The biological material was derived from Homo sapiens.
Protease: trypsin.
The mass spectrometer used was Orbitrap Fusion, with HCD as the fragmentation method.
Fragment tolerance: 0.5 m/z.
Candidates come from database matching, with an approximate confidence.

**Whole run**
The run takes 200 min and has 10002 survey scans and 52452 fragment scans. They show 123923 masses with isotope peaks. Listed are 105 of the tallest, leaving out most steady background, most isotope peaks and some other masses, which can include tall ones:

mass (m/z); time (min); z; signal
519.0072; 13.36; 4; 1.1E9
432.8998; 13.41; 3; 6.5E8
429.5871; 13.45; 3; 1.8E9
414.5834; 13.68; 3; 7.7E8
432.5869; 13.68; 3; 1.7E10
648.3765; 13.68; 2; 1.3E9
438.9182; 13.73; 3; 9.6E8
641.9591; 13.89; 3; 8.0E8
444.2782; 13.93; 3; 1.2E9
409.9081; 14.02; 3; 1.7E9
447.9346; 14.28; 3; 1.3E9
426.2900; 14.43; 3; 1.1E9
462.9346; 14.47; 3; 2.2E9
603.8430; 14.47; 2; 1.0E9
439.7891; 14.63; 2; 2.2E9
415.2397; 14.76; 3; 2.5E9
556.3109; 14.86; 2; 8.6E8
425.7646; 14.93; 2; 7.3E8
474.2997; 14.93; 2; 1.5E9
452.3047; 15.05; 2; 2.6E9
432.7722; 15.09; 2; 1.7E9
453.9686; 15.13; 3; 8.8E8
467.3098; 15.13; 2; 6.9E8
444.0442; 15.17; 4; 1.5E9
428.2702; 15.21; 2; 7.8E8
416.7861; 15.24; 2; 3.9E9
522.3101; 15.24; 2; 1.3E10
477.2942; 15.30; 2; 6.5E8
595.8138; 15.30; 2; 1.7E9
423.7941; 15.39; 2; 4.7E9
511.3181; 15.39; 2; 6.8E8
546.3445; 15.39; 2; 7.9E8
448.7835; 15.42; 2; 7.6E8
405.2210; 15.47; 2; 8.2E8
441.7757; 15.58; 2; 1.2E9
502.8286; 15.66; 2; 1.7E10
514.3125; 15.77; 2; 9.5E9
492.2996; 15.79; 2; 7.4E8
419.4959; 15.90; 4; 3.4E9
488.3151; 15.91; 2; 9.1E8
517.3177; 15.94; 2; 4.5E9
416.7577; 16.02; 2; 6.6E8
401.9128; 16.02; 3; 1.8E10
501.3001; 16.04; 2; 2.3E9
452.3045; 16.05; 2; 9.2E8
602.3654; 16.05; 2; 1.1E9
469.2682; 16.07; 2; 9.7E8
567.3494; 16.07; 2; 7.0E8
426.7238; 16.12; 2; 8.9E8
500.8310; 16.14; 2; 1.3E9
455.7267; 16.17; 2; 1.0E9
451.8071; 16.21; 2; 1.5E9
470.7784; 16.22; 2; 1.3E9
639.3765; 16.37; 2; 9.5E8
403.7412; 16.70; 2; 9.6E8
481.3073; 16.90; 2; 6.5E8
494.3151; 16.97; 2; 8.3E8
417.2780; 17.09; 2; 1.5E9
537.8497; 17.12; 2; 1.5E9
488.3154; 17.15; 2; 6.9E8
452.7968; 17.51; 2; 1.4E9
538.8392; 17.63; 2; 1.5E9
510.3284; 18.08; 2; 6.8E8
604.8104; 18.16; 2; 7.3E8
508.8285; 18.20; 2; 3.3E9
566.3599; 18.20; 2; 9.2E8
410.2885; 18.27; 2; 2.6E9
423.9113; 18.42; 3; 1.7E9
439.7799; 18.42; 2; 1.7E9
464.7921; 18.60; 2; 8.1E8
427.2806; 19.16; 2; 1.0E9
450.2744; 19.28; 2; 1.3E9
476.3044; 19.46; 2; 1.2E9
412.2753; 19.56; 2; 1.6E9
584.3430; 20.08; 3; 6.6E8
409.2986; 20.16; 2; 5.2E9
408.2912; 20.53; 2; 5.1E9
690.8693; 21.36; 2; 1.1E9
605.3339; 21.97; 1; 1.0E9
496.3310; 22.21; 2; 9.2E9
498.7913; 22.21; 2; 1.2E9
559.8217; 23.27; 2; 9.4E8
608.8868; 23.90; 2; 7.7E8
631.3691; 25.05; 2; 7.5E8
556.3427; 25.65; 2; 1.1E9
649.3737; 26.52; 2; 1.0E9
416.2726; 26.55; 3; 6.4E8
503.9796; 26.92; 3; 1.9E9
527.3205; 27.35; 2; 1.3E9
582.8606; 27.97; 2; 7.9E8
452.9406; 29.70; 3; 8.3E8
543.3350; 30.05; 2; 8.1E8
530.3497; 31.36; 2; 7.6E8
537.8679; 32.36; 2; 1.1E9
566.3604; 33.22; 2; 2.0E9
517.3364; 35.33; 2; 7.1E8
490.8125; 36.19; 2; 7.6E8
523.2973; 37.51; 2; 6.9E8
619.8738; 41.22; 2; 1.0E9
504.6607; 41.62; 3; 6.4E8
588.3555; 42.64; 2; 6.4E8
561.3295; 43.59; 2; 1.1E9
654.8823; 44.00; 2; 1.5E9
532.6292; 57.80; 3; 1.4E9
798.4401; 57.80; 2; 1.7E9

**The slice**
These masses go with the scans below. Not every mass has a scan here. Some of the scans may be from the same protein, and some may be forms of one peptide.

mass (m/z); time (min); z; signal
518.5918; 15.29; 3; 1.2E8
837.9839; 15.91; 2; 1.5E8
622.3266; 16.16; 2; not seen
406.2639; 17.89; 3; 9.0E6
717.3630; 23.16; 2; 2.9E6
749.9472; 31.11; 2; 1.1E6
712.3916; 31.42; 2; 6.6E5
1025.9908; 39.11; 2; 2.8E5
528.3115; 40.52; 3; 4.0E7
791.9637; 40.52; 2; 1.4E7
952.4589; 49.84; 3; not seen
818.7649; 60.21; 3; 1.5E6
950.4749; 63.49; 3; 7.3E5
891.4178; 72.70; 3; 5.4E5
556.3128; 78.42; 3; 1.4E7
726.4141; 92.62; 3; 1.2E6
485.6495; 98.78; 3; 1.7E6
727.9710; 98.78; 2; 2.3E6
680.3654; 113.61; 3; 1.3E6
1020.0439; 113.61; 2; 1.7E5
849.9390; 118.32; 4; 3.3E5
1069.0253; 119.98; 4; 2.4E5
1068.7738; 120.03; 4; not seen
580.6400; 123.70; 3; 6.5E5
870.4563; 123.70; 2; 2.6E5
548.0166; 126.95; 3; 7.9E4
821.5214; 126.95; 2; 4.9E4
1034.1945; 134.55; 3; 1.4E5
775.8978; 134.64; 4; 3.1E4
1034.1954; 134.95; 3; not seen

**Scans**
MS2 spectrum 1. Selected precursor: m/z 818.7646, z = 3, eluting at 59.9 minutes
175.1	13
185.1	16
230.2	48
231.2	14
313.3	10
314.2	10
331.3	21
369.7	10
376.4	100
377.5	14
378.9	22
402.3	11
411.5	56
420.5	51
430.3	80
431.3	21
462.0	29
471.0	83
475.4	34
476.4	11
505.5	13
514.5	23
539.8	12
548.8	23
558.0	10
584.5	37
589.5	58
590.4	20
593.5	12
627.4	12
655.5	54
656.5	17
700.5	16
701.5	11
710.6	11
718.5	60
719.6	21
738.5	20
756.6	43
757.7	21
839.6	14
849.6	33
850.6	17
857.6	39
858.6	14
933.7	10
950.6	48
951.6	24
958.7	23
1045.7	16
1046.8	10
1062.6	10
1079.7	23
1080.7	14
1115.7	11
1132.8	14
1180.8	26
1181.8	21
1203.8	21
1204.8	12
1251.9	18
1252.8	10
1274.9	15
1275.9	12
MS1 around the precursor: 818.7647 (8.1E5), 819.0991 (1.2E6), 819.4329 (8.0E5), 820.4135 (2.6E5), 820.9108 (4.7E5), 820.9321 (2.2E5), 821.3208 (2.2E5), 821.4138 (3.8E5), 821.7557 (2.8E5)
Peptide candidates:
* (tmt)-TVPGATTTSSAATETMENVK(tmt)	firm
Peak assignments: 331.3: b_1; 376.4: y_1; 377.5: y_1 13C; 402.3: a_2; 430.3: b_2; 431.3: b_2 13C; 475.4: y_2; 476.4: y_2 13C; 558.0: b_10-H2O^2+; 584.5: b_4; 589.5: y_3; 590.4: y_3 13C; 593.5: b_11-H2O^2+; 655.5: b_5; 656.5: b_5 13C; 700.5: y_4-H2O; 718.5: y_4; 719.6: y_4 13C; 738.5: b_6-H2O; 756.6: b_6; 757.7: b_6 13C; 839.6: b_7-H2O; 849.6: y_5; 850.6: y_5 13C; 857.6: b_7; 858.6: b_7 13C; 933.7: b_17^2+ or y_6-NH3; 950.6: y_6; 951.6: y_6 13C; 958.7: b_8; 1045.7: b_9; 1046.8: b_9 13C; 1062.6: y_19^2+ or y_7-NH3; 1079.7: y_7; 1080.7: y_7 13C; 1132.8: b_10; 1180.8: y_8; 1181.8: y_8 13C; 1203.8: b_11; 1204.8: b_11 13C; 1251.9: y_9; 1252.8: y_9 13C; 1274.9: b_12; 1275.9: b_12 13C

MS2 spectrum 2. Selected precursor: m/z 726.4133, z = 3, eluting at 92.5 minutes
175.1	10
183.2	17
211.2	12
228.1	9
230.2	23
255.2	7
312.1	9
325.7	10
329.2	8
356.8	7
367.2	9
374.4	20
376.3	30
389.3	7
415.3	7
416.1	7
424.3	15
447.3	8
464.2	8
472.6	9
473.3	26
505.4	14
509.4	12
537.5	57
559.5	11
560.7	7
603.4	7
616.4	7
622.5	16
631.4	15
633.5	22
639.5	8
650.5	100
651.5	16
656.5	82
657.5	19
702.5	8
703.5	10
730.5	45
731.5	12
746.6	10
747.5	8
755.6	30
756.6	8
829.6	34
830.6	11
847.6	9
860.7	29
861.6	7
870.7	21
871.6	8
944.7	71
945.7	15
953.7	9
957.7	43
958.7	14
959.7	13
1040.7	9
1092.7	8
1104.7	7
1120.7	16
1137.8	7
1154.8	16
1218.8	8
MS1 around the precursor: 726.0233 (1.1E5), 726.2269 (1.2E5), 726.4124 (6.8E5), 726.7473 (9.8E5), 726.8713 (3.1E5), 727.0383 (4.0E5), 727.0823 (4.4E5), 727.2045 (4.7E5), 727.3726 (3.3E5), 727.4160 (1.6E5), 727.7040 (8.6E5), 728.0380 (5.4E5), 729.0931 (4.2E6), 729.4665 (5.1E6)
Peptide candidates:
* (tmt)-HGLIPLVNSM(ox)DVPGILTR	firm
Peak assignments: 175.1: y_1; 367.2: b_1; 374.4: b_5^2+; 389.3: y_3; 424.3: b_2; 509.4: y_9^2+ or a_3; 537.5: b_3; 559.5: y_5; 622.5: a_4; 639.5: y_6-NH3; 650.5: b_4; 651.5: b_4 13C; 656.5: y_6; 657.5: y_6 13C; 755.6: y_7; 756.6: y_7 13C; 829.6: b_14-H2O^2+; 860.7: b_6; 861.6: b_6 13C; 870.7: y_8; 871.6: y_8 13C; 1104.7: y_10; 1218.8: y_11

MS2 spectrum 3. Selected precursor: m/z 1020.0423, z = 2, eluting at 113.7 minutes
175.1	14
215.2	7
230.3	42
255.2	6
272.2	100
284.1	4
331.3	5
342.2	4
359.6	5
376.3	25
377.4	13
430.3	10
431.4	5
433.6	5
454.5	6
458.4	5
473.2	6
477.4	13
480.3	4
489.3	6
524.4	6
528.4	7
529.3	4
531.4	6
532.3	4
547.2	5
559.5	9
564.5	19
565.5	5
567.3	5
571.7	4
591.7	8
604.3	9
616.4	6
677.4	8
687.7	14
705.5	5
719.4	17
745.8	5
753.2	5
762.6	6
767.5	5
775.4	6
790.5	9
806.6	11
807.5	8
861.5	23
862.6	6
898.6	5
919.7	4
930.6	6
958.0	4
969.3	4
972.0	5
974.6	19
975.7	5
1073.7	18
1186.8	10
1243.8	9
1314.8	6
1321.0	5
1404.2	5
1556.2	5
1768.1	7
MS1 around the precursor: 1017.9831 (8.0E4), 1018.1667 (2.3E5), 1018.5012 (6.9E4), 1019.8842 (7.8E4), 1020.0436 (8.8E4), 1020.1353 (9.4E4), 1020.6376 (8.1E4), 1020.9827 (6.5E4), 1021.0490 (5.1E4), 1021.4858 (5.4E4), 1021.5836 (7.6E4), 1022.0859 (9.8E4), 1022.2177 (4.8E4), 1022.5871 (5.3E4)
Peptide candidates:
* (tmt)-C(cam)VDDAAIVLGALAGPDPR	firm
Peak assignments: 175.1: y_1; 255.2: y_2-NH3; 272.2: y_2; 489.3: b_2; 604.3: b_3; 616.4: y_13-H2O^2+; 719.4: b_4; 762.6: a_5; 790.5: b_5; 861.5: b_6; 862.6: b_6 13C; 974.6: b_7; 975.7: b_7 13C; 1073.7: b_8; 1186.8: b_9; 1243.8: b_10; 1314.8: b_11; 1321.0: y_14; 1768.1: b_16

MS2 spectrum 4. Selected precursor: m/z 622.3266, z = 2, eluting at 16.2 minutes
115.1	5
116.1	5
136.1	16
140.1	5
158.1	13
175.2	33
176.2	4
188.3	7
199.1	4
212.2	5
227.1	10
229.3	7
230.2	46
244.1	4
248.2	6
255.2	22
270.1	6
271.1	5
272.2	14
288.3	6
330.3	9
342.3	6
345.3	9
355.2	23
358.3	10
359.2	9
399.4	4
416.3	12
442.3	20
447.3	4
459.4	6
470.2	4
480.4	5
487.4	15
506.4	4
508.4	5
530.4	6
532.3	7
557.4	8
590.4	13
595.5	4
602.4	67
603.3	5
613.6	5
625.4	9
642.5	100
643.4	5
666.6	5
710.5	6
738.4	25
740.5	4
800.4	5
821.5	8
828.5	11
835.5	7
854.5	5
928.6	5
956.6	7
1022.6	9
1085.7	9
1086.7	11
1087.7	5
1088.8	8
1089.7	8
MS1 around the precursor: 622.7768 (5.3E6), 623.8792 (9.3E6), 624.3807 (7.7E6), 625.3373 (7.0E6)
Peptide candidates:
* (tmt)-QEDPEQLR	firm
Peak assignments: 158.1: y_1-NH3; 175.2: y_1; 288.3: y_2; 330.3: a_1; 358.3: b_1; 399.4: y_3-NH3; 416.3: y_3; 459.4: a_2; 470.2: b_2-NH3; 487.4: b_2; 602.4: b_3; 603.3: b_3 13C; 613.6: precursor-H2O^2+; 625.4: y_5-NH3; 642.5: y_5; 643.4: y_5 13C; 740.5: y_6-NH3; 828.5: b_5; 928.6: a_6; 956.6: b_6

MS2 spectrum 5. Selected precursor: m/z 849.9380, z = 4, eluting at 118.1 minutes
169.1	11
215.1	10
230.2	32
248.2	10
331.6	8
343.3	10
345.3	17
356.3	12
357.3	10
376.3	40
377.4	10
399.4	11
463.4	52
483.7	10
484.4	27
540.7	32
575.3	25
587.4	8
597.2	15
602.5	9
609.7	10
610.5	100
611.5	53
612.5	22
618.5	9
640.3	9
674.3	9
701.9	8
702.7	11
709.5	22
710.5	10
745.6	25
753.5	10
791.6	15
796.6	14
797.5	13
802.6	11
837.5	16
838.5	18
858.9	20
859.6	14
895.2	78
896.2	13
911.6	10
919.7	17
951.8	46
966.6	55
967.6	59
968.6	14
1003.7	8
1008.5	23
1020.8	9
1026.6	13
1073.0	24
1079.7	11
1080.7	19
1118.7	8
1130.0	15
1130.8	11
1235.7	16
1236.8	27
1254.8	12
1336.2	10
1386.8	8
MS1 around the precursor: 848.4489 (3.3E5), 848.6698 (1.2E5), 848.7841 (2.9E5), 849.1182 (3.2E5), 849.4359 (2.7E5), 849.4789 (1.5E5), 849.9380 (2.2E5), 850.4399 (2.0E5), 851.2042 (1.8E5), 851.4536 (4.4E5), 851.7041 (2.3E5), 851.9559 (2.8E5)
Peptide candidates:
* (tmt)-DHSVEPLRDPNPSDLLENLDDSVFSK(tmt)	firm
Peak assignments: 345.3: b_1; 376.3: y_1; 377.4: y_1 13C; 399.4: b_5^2+; 463.4: y_2; 610.5: y_3; 611.5: y_3 13C; 709.5: y_4; 710.5: y_4 13C; 745.6: b_11^2+; 796.6: y_5; 837.5: b_13^2+; 895.2: b_14^2+; 911.6: y_6; 951.8: b_15^2+; 1026.6: y_7; 1130.0: b_18^2+; 1235.7: y_9-H2O

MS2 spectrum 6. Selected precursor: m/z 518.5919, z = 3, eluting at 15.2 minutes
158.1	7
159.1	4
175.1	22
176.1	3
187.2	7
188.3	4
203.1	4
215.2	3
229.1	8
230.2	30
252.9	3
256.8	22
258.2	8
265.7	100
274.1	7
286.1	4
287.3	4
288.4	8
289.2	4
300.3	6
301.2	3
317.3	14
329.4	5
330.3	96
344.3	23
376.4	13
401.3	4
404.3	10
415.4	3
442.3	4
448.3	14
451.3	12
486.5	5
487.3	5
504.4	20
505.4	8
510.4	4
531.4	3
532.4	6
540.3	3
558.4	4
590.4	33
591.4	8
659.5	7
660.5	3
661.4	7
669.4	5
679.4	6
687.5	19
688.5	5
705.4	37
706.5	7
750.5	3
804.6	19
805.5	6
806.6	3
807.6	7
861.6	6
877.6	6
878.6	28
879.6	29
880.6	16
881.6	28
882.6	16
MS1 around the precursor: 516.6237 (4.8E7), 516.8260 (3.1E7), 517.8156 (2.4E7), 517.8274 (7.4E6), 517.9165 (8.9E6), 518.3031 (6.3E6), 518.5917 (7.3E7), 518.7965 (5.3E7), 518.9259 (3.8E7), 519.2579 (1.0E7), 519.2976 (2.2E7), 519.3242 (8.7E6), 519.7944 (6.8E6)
Peptide candidates:
* (ac)-MTVGFNSDISSVVR	tentative
* (tmt)-QETSSLAC(cam)C(cam)LR	speculative
Another sequence also explains some of the peaks.
Peak assignments for the first candidate: 158.1: y_1-NH3; 175.1: y_1; 442.3: y_4-H2O; 504.4: b_9^2+; 590.4: y_11^2+

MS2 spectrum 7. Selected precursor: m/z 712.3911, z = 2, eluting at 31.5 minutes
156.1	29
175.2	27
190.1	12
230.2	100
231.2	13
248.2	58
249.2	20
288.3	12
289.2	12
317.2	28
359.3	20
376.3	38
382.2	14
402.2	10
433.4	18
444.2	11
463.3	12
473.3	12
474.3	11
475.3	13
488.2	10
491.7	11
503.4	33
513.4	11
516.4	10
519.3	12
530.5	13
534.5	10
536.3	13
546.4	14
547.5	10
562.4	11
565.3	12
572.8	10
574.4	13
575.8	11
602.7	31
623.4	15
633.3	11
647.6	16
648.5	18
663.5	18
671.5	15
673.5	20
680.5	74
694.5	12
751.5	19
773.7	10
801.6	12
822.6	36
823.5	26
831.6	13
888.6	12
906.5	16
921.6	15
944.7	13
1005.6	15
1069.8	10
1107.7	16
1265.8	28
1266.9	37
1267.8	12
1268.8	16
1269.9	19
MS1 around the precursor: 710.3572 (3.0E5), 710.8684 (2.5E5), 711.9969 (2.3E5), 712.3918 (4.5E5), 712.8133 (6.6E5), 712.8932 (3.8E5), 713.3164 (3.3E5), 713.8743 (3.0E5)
Peptide candidates:
* (tmt)-SWVAQSC(cam)K(tmt)	firm
Peak assignments: 289.2: a_1; 317.2: b_1; 376.3: y_1 or y_4^2+; 475.3: a_2; 503.4: b_2; 536.3: y_2; 574.4: a_3; 602.7: b_3; 623.4: y_3; 673.5: b_4; 751.5: y_4; 801.6: b_5; 822.6: y_5; 888.6: b_6; 921.6: y_6; 1107.7: y_7

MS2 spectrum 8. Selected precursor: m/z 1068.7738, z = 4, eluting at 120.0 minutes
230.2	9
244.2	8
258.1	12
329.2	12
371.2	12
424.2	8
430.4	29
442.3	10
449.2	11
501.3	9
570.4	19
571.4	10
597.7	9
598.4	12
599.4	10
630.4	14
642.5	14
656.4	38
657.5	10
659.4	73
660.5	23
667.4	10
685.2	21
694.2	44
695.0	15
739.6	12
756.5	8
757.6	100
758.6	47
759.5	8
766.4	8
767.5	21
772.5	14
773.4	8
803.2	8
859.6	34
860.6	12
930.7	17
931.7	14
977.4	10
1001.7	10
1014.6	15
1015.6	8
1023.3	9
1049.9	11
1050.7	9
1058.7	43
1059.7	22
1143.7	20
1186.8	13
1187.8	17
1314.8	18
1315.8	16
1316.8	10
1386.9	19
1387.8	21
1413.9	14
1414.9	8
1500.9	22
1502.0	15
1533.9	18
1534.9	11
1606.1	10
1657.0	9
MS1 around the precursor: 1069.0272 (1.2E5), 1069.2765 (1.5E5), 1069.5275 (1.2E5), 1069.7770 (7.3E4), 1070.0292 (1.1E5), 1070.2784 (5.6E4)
Peptide candidates:
* (tmt)-VTPETPC(cam)ENEFAEGSALLPGSEAGVSVQQGAASLPLGGC(cam)R	firm
Peak assignments: 430.4: b_2 or y_8^2+; 449.2: y_4; 642.5: y_6-NH3; 656.4: b_4; 657.5: b_4 13C; 659.4: y_6; 660.5: y_6 13C; 694.2: b_10^2+; 739.6: b_5-H2O; 757.6: b_5; 758.6: b_5 13C; 767.5: b_11^2+; 772.5: y_7; 773.4: y_7 13C; 803.2: b_12^2+; 859.6: y_8; 860.6: y_8 13C; 930.7: y_9; 1001.7: y_10; 1014.6: b_7; 1015.6: b_7 13C; 1049.9: y_22^2+; 1058.7: y_11; 1059.7: y_11 13C; 1143.7: b_8; 1186.8: y_12; 1314.8: y_13; 1315.8: y_13 13C; 1386.9: b_10 or b_25^2+; 1413.9: y_14; 1414.9: y_14 13C; 1500.9: y_15; 1502.0: y_15 13C; 1533.9: b_11; 1534.9: b_11 13C; 1657.0: y_17

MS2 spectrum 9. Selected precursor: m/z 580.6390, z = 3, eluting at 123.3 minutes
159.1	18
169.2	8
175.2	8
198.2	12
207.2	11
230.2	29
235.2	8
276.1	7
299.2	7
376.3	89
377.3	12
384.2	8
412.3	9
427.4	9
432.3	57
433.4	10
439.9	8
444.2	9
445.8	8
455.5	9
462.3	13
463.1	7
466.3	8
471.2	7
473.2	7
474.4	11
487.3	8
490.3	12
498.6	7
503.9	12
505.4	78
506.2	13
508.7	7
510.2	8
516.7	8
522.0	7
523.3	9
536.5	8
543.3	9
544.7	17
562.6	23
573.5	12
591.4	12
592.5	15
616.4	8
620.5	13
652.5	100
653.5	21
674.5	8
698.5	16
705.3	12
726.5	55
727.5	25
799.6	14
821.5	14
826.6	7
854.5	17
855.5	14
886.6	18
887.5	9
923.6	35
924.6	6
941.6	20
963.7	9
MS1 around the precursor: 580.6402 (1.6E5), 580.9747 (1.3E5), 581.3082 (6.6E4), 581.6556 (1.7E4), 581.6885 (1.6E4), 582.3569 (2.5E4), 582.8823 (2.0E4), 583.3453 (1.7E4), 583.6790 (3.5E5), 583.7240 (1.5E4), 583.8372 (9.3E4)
Peptide candidates:
* (tmt)-SDFFQSFFEK(tmt)	firm
Peak assignments: 376.3: y_1; 377.3: y_1 13C; 432.3: b_2; 433.4: b_2 13C; 462.3: b_6-H2O^2+; 505.4: y_2; 506.2: y_2 13C; 652.5: y_3; 653.5: y_3 13C; 698.5: a_4; 726.5: b_4; 727.5: b_4 13C; 799.6: y_4; 854.5: b_5; 886.6: y_5; 887.5: y_5 13C; 941.6: b_6

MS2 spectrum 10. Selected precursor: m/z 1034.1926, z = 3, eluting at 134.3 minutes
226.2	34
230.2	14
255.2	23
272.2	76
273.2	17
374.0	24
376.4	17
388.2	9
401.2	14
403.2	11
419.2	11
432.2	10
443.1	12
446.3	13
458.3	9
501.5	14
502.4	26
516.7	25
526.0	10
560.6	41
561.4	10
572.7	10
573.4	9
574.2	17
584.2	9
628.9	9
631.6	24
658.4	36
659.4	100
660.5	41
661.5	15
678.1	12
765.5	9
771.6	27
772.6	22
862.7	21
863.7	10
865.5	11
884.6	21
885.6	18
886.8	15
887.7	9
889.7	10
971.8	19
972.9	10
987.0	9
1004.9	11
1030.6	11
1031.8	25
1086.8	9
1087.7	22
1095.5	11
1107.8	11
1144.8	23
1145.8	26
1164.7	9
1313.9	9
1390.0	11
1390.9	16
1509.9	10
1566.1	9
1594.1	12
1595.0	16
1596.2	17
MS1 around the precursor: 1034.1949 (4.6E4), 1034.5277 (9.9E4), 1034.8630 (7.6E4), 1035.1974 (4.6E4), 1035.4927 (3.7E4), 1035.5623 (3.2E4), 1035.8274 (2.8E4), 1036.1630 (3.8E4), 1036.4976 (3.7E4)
Peptide candidates:
* (tmt)-TTQVPQFLYEAGFSSEDSIIGVTEPR	firm
Peak assignments: 255.2: y_2-NH3; 272.2: y_2; 401.2: y_3; 432.2: b_2; 443.1: y_8^2+ or b_6^2+; 502.4: y_4; 560.6: b_3; 658.4: y_6; 659.4: b_4; 660.5: b_4 13C; 771.6: y_7; 884.6: y_8 or b_6; 1031.8: b_7; 1086.8: y_10; 1144.8: b_8

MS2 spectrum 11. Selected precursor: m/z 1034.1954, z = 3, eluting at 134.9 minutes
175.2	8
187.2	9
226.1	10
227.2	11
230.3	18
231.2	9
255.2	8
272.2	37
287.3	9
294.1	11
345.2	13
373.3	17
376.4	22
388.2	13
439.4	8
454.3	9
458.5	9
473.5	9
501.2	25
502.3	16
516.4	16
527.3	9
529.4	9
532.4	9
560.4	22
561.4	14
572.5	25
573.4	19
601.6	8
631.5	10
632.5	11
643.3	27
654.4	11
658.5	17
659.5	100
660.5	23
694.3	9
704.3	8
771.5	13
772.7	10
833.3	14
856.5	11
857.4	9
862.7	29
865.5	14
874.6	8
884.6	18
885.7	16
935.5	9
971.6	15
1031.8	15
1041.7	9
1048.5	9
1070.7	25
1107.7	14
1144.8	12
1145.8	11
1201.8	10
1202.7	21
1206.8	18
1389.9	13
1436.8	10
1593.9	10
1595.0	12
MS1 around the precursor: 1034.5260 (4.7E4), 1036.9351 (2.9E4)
The same precursor as scan 10. Recurring here: scan 10's b_3, b_4, b_7, b_8, y_2, y_4, y_6 and y_7.
Peptide candidates:
* (tmt)-TTQVPQFLYEAGFSSEDSIIGVTEPR	firm
Peak assignments: 175.2: y_1; 272.2: y_2; 502.3: y_4; 532.4: a_3; 560.4: b_3; 631.5: a_4; 658.5: y_6; 659.5: b_4; 660.5: b_4 13C; 771.5: y_7; 833.3: y_16^2+; 856.5: b_13^2+; 884.6: y_8 or b_6; 971.6: y_9; 1031.8: b_7; 1144.8: b_8; 1145.8: b_8 13C; 1389.9: y_13; 1436.8: b_10; 1593.9: y_15

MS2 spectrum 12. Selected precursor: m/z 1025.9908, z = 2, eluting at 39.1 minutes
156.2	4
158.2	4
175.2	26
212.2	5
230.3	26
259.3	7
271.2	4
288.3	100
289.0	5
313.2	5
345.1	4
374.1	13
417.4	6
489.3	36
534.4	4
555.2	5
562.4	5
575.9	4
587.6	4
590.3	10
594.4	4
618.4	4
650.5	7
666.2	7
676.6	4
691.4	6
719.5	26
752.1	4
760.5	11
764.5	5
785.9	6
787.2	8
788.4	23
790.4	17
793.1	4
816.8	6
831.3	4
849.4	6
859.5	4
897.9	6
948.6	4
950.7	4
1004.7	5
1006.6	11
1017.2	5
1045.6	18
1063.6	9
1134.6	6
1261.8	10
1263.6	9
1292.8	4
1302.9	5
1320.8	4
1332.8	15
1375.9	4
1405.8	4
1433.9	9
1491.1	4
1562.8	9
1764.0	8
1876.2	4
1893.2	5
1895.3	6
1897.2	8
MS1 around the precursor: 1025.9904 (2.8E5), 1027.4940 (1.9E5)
Peptide candidates:
* (tmt)-GSDTEASEGAEGLGGTDLR	firm
Peak assignments: 158.2: y_1-NH3; 175.2: y_1; 259.3: a_1; 271.2: y_2-NH3; 288.3: y_2; 374.1: b_2; 489.3: b_3; 562.4: a_4; 590.3: b_4; 618.4: y_6; 691.4: a_5; 719.5: b_5; 788.4: y_8; 790.4: b_6; 849.4: a_7; 859.5: b_7-H2O; 1006.6: b_8; 1017.2: precursor-H2O^2+; 1045.6: y_11; 1063.6: b_9; 1134.6: b_10; 1261.8: y_13; 1263.6: b_11; 1320.8: b_12; 1332.8: y_14; 1405.8: a_13; 1433.9: b_13; 1562.8: y_16; 1764.0: b_17

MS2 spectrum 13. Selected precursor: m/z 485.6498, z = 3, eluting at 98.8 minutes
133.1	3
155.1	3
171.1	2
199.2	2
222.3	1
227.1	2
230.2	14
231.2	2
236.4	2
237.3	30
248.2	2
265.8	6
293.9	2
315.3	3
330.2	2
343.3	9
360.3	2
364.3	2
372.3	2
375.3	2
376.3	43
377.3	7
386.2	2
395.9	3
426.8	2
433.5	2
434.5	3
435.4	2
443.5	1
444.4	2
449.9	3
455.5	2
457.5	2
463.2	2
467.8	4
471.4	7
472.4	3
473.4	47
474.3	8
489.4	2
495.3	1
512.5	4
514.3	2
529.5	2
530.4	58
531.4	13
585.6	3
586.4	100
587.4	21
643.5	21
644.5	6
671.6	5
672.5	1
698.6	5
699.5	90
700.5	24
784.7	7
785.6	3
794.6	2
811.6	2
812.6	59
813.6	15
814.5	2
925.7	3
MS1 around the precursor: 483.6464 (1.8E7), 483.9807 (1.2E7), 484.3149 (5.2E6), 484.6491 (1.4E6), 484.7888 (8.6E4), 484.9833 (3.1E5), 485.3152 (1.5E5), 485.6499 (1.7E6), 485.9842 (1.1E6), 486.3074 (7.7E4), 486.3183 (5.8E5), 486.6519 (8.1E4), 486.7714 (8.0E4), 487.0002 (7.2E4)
Peptide candidates:
* (tmt)-LQDLLLGPK(tmt)	firm
Peak assignments: 237.3: y_2^2+; 265.8: y_3^2+; 315.3: a_1; 343.3: b_1; 376.3: y_1; 377.3: y_1 13C; 471.4: b_2; 472.4: b_2 13C; 473.4: y_2; 474.3: y_2 13C; 512.5: y_3-H2O; 530.4: y_3; 531.4: y_3 13C; 586.4: b_3; 587.4: b_3 13C; 643.5: y_4; 644.5: y_4 13C; 699.5: b_4; 700.5: b_4 13C; 812.6: b_5; 813.6: b_5 13C; 925.7: b_6

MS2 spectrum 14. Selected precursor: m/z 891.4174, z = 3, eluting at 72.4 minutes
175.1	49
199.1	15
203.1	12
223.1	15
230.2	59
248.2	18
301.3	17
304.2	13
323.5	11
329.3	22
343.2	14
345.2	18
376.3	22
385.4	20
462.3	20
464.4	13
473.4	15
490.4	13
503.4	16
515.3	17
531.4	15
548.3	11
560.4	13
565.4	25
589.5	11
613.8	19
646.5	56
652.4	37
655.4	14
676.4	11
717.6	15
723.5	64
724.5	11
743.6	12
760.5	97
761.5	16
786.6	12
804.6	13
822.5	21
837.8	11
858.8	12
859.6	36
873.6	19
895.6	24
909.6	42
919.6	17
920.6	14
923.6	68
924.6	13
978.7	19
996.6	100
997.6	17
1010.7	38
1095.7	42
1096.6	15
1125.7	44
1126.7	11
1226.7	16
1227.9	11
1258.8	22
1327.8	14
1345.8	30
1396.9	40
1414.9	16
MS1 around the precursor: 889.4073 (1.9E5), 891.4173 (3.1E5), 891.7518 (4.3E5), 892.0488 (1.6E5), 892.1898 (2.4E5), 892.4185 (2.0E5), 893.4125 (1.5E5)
Peptide candidates:
* (tmt)-TSLDNYSDTTSYVSSVASTSSDR	firm
Peak assignments: 175.1: y_1; 464.4: y_4; 531.4: b_3; 565.4: y_5; 646.5: b_4; 652.4: y_6; 723.5: y_7; 724.5: y_7 13C; 743.6: b_5-NH3; 760.5: b_5; 761.5: b_5 13C; 804.6: y_8-H2O; 822.5: y_8; 873.6: b_14-H2O^2+; 895.6: a_6; 909.6: y_9; 923.6: b_6; 924.6: b_6 13C; 996.6: y_10; 997.6: y_10 13C; 1010.7: b_7; 1095.7: y_11; 1096.6: y_11 13C; 1125.7: b_8; 1126.7: b_8 13C; 1226.7: b_9; 1227.9: b_9 13C; 1258.8: y_12; 1327.8: b_10; 1345.8: y_13; 1414.9: b_11

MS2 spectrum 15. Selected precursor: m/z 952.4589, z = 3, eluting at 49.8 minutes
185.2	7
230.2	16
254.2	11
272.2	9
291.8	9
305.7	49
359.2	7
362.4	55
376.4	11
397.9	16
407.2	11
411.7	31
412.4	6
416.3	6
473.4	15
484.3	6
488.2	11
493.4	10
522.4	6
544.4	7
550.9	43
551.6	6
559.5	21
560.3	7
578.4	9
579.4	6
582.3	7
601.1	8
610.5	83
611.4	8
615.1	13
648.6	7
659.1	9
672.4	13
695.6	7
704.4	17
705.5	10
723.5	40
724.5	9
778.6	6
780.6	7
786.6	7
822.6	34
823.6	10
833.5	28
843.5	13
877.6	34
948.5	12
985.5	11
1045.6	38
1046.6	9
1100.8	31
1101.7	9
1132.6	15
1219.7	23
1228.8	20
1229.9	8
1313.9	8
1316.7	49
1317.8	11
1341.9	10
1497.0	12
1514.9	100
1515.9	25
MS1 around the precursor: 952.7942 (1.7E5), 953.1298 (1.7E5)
Peptide candidates:
* (tmt)-EGGHIVYDQLPTPSSPDESENQAR	firm
Peak assignments: 305.7: b_4^2+; 359.2: b_1; 362.4: b_5^2+; 411.7: b_6^2+; 416.3: b_2; 473.4: b_3; 488.2: y_4; 493.4: b_7^2+; 550.9: b_8^2+; 610.5: b_4; 611.4: b_4 13C; 615.1: b_9^2+; 659.1: y_12^2+; 695.6: a_5; 704.4: y_6; 723.5: b_5; 724.5: b_5 13C; 822.6: b_6; 823.6: b_6 13C; 833.5: y_7; 948.5: y_8; 985.5: b_7; 1045.6: y_9; 1046.6: y_9 13C; 1100.8: b_8; 1101.7: b_8 13C; 1132.6: y_10; 1219.7: y_11; 1228.8: b_9; 1229.9: b_9 13C; 1316.7: y_12; 1317.8: y_12 13C; 1341.9: b_10; 1514.9: y_14; 1515.9: y_14 13C

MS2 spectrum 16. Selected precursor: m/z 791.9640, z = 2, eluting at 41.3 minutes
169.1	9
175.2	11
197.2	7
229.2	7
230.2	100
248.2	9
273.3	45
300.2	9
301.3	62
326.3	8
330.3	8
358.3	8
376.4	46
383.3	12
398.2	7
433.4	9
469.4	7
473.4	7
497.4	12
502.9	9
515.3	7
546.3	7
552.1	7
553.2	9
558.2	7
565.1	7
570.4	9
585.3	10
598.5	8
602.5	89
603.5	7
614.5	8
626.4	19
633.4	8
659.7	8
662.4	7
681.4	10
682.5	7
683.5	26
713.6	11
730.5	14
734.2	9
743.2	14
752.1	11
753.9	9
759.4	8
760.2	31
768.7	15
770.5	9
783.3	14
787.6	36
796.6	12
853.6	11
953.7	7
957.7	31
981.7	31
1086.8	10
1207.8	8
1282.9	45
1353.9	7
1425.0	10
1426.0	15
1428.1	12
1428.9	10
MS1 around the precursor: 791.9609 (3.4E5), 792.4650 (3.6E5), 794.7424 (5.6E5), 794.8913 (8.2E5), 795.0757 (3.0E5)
Peptide candidates:
* (tmt)-APVEGIGQPEK(tmt)	firm
Peak assignments: 273.3: a_1; 301.3: b_1; 358.3: y_1-H2O; 376.4: y_1; 398.2: b_2; 469.4: a_3; 497.4: b_3; 598.5: a_4; 602.5: y_3; 603.5: y_3 13C; 626.4: b_4; 683.5: b_5; 730.5: y_4; 770.5: y_5-NH3; 783.3: precursor-H2O^2+; 787.6: y_5; 796.6: b_6; 853.6: b_7; 953.7: a_8; 957.7: y_7; 981.7: b_8; 1086.8: y_8; 1207.8: b_10; 1282.9: y_10

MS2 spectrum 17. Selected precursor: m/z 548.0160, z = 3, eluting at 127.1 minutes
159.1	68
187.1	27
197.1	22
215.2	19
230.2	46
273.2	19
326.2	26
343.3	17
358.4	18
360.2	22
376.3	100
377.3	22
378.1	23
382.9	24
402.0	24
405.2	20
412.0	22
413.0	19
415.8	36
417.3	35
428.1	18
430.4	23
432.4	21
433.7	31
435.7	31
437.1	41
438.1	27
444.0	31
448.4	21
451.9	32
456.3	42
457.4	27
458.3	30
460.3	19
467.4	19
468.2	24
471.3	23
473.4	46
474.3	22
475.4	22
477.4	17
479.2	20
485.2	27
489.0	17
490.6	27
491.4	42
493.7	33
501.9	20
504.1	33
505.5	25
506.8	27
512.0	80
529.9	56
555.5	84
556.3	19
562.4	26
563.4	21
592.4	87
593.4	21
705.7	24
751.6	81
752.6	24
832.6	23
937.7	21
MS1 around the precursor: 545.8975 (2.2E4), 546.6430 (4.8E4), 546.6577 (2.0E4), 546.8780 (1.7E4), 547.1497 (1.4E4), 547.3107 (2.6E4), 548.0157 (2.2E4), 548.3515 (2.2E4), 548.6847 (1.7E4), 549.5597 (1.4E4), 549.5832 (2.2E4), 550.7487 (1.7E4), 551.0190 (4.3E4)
Peptide candidates:
* (tmt)-LLVPVWITDK(tmt)	firm
Peak assignments: 159.1: imm. W; 343.3: b_1; 376.3: y_1; 377.3: y_1 13C; 456.3: b_2; 460.3: b_6-H2O^2+; 491.4: y_2; 555.5: b_3; 592.4: y_3; 593.4: y_3 13C; 751.6: b_5; 752.6: b_5 13C; 937.7: b_6

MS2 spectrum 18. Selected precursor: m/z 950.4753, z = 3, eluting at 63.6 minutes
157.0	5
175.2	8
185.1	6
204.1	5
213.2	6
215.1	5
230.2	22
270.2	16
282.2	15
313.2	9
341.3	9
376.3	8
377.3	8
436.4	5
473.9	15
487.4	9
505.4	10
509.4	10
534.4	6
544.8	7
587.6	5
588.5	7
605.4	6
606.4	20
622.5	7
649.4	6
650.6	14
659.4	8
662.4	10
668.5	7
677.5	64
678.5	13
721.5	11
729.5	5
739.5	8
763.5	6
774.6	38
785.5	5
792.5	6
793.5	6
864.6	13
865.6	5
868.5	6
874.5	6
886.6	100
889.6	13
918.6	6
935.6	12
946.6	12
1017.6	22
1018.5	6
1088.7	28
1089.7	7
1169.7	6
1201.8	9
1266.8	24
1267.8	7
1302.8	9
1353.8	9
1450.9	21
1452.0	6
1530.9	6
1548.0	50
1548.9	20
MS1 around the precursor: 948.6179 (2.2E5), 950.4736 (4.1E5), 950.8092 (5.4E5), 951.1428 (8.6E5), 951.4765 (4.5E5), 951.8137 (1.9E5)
Peptide candidates:
* (tmt)-STSTAPDGAALTPPSPSFATTGASSANR	firm
Peak assignments: 175.2: y_1; 473.9: b_8^2+; 487.4: b_3-H2O; 505.4: b_3; 509.4: b_9^2+; 534.4: y_5; 587.6: y_6-H2O; 605.4: y_6; 606.4: b_4; 659.4: b_5-H2O; 662.4: y_7; 668.5: y_14-H2O^2+; 677.5: b_5 or y_14^2+; 763.5: y_8; 774.6: b_6 or y_16^2+; 792.5: b_15^2+; 864.6: y_9; 865.6: y_9 13C; 889.6: b_7; 935.6: y_10; 946.6: b_8; 1017.6: b_9; 1018.5: b_9 13C; 1088.7: b_10; 1089.7: b_10 13C; 1169.7: y_12; 1201.8: b_11; 1266.8: y_13; 1267.8: y_13 13C; 1302.8: b_12; 1353.8: y_14; 1450.9: y_15; 1452.0: y_15 13C; 1530.9: y_16-NH3; 1548.0: y_16; 1548.9: y_16 13C

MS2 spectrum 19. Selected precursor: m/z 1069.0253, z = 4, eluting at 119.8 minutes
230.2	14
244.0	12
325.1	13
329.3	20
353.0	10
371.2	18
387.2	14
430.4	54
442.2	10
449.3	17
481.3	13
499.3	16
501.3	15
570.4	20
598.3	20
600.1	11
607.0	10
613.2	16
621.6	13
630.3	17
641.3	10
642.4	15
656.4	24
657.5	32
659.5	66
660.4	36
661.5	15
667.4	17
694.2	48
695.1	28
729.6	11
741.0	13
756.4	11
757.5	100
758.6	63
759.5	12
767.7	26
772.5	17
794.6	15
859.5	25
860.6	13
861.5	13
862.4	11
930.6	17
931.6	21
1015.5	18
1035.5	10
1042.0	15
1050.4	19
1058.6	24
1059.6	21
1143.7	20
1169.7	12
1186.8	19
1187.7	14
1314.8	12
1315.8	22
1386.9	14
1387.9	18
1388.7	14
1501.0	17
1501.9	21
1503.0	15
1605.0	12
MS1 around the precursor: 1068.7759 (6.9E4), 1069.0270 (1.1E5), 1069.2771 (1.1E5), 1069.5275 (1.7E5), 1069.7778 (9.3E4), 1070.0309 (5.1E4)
Peptide candidates:
* (tmt)-VTPETPC(cam)ENEFAEGSALLPGSEAGVSVQQGAASLPLGGC(cam)R picked at isotope +1	good
Peak assignments: 329.3: b_1; 430.4: b_2; 449.3: y_4; 641.3: y_6-H2O; 642.4: y_6-NH3; 656.4: b_4; 659.5: y_6; 660.4: y_6 13C; 694.2: b_10^2+; 757.5: b_5; 758.6: b_5 13C; 772.5: y_7; 859.5: y_8; 860.6: y_8 13C; 930.6: y_9; 1058.6: y_11; 1143.7: b_8; 1186.8: y_12; 1187.7: y_12 13C; 1314.8: y_13; 1386.9: b_25^2+

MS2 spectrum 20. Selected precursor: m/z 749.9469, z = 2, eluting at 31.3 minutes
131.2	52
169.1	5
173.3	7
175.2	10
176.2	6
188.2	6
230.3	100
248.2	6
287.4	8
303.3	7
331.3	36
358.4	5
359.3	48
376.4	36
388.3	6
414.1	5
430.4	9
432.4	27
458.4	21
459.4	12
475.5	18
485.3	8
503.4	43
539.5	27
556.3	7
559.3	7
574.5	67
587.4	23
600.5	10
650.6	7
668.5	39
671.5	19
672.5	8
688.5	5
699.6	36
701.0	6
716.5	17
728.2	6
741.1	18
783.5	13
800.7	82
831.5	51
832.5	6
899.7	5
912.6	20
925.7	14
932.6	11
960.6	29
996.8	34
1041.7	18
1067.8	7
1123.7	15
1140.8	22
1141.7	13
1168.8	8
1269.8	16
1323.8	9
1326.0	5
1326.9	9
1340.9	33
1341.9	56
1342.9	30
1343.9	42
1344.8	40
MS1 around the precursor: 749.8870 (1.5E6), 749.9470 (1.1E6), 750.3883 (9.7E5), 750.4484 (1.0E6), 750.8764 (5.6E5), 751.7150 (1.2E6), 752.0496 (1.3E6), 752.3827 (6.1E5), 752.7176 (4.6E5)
Peptide candidates:
* (tmt)-TTAPVPEPTK(tmt)	firm
Peak assignments: 303.3: a_1; 331.3: b_1; 358.4: y_1-H2O; 376.4: y_1; 432.4: b_2; 475.5: a_3; 485.3: b_3-H2O; 503.4: b_3; 556.3: y_3-H2O; 574.5: y_3; 600.5: b_4; 671.5: a_5; 699.6: b_5; 741.1: precursor-H2O^2+; 783.5: y_5-NH3; 800.7: y_5; 899.7: y_6; 925.7: b_7; 996.8: y_7; 1067.8: y_8; 1123.7: b_9; 1168.8: y_9

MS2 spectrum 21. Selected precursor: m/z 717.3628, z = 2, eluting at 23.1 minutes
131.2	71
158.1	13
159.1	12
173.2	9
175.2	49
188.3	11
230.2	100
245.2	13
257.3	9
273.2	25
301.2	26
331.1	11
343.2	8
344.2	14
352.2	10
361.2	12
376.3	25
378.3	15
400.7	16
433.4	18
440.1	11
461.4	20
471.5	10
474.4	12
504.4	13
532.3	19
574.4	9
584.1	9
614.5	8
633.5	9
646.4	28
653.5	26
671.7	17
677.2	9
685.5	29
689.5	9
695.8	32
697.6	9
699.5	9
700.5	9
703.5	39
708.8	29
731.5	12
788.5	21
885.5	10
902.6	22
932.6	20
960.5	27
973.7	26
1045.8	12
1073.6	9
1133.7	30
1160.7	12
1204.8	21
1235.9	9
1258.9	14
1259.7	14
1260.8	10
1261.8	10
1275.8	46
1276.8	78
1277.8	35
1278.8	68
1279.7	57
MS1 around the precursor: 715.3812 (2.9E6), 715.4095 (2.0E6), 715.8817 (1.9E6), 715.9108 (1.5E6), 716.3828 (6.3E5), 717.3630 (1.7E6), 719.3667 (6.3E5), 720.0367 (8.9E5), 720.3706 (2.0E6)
Peptide candidates:
* (tmt)-AC(cam)ANGPC(cam)LSVR	firm
Peak assignments: 175.2: y_1; 257.3: y_2-NH3; 301.2: b_1; 361.2: y_3; 433.4: a_2; 461.4: b_2; 474.4: y_4; 504.4: a_3; 532.3: b_3; 646.4: b_4; 685.5: b_5-H2O; 703.5: b_5; 731.5: y_6; 788.5: y_7; 885.5: y_8-NH3; 902.6: y_8; 960.5: b_7; 1073.6: b_8; 1133.7: y_10; 1160.7: b_9; 1259.7: b_10; 1260.8: b_10 13C

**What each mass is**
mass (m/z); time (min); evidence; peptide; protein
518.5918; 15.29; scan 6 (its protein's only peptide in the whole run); (ac)-MTVGFNSDISSVVR (only a guess); PCDH11Y, if the peptide is right (rests on one peptide)
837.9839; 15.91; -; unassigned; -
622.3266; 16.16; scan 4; (tmt)-QEDPEQLR; TAF4
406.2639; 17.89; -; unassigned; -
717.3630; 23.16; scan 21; (tmt)-AC(cam)ANGPC(cam)LSVR; VWA5B2
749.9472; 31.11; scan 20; (tmt)-TTAPVPEPTK(tmt); ZC3H18
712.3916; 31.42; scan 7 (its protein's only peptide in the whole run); (tmt)-SWVAQSC(cam)K(tmt); FZD1 (rests on one peptide)
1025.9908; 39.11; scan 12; (tmt)-GSDTEASEGAEGLGGTDLR; VWA5B2
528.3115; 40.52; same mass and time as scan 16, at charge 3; (tmt)-APVEGIGQPEK(tmt); SPRYD4
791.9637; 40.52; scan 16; (tmt)-APVEGIGQPEK(tmt); SPRYD4
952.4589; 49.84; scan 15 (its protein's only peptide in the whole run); (tmt)-EGGHIVYDQLPTPSSPDESENQAR; ARG2 (rests on one peptide)
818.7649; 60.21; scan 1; (tmt)-TVPGATTTSSAATETMENVK(tmt); TAF4
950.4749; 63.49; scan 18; (tmt)-STSTAPDGAALTPPSPSFATTGASSANR; NFIX
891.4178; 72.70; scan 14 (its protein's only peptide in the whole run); (tmt)-TSLDNYSDTTSYVSSVASTSSDR; SMCR8 (rests on one peptide)
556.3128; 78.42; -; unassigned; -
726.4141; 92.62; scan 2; (tmt)-HGLIPLVNSM(ox)DVPGILTR; QRSL1
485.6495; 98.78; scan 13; (tmt)-LQDLLLGPK(tmt); INTS1
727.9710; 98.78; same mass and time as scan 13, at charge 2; (tmt)-LQDLLLGPK(tmt); INTS1
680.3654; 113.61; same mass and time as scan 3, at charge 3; (tmt)-C(cam)VDDAAIVLGALAGPDPR; QRSL1
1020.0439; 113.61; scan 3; (tmt)-C(cam)VDDAAIVLGALAGPDPR; QRSL1
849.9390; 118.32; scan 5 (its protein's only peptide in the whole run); (tmt)-DHSVEPLRDPNPSDLLENLDDSVFSK(tmt); MSL1 (rests on one peptide)
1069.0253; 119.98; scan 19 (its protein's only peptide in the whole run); (tmt)-VTPETPC(cam)ENEFAEGSALLPGSEAGVSVQQGAASLPLGGC(cam)R picked at isotope +1; C1orf174 (rests on one peptide)
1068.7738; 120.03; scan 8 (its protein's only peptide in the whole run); (tmt)-VTPETPC(cam)ENEFAEGSALLPGSEAGVSVQQGAASLPLGGC(cam)R; C1orf174 (rests on one peptide)
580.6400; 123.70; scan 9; (tmt)-SDFFQSFFEK(tmt); PAPOLG
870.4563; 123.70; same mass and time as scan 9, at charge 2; (tmt)-SDFFQSFFEK(tmt); PAPOLG
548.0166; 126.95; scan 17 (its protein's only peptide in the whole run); (tmt)-LLVPVWITDK(tmt); MTMR4 (rests on one peptide)
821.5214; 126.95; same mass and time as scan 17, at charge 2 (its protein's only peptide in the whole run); (tmt)-LLVPVWITDK(tmt); MTMR4 (rests on one peptide)
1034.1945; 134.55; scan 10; (tmt)-TTQVPQFLYEAGFSSEDSIIGVTEPR; DHX37
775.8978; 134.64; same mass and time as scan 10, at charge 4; (tmt)-TTQVPQFLYEAGFSSEDSIIGVTEPR; DHX37
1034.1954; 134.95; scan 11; (tmt)-TTQVPQFLYEAGFSSEDSIIGVTEPR; DHX37

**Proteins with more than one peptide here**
- Scans 1 and 4: 2 peptides of Transcription initiation factor TFIID subunit 4 (TAF4, O00268). These scans cover residues 575-594 and 976-983 of its 1085 residues.
- Scans 2 and 3: 2 peptides of Glutamyl-tRNA(Gln) amidotransferase subunit A, mitochondrial (QRSL1, Q9H0R6). These scans cover residues 218-253 of its 528 residues.
- Scans 12 and 21: 2 peptides of von Willebrand factor A domain-containing protein 5B2 (VWA5B2, Q8N398). These scans cover residues 22-32 and 1145-1163 of its 1242 residues.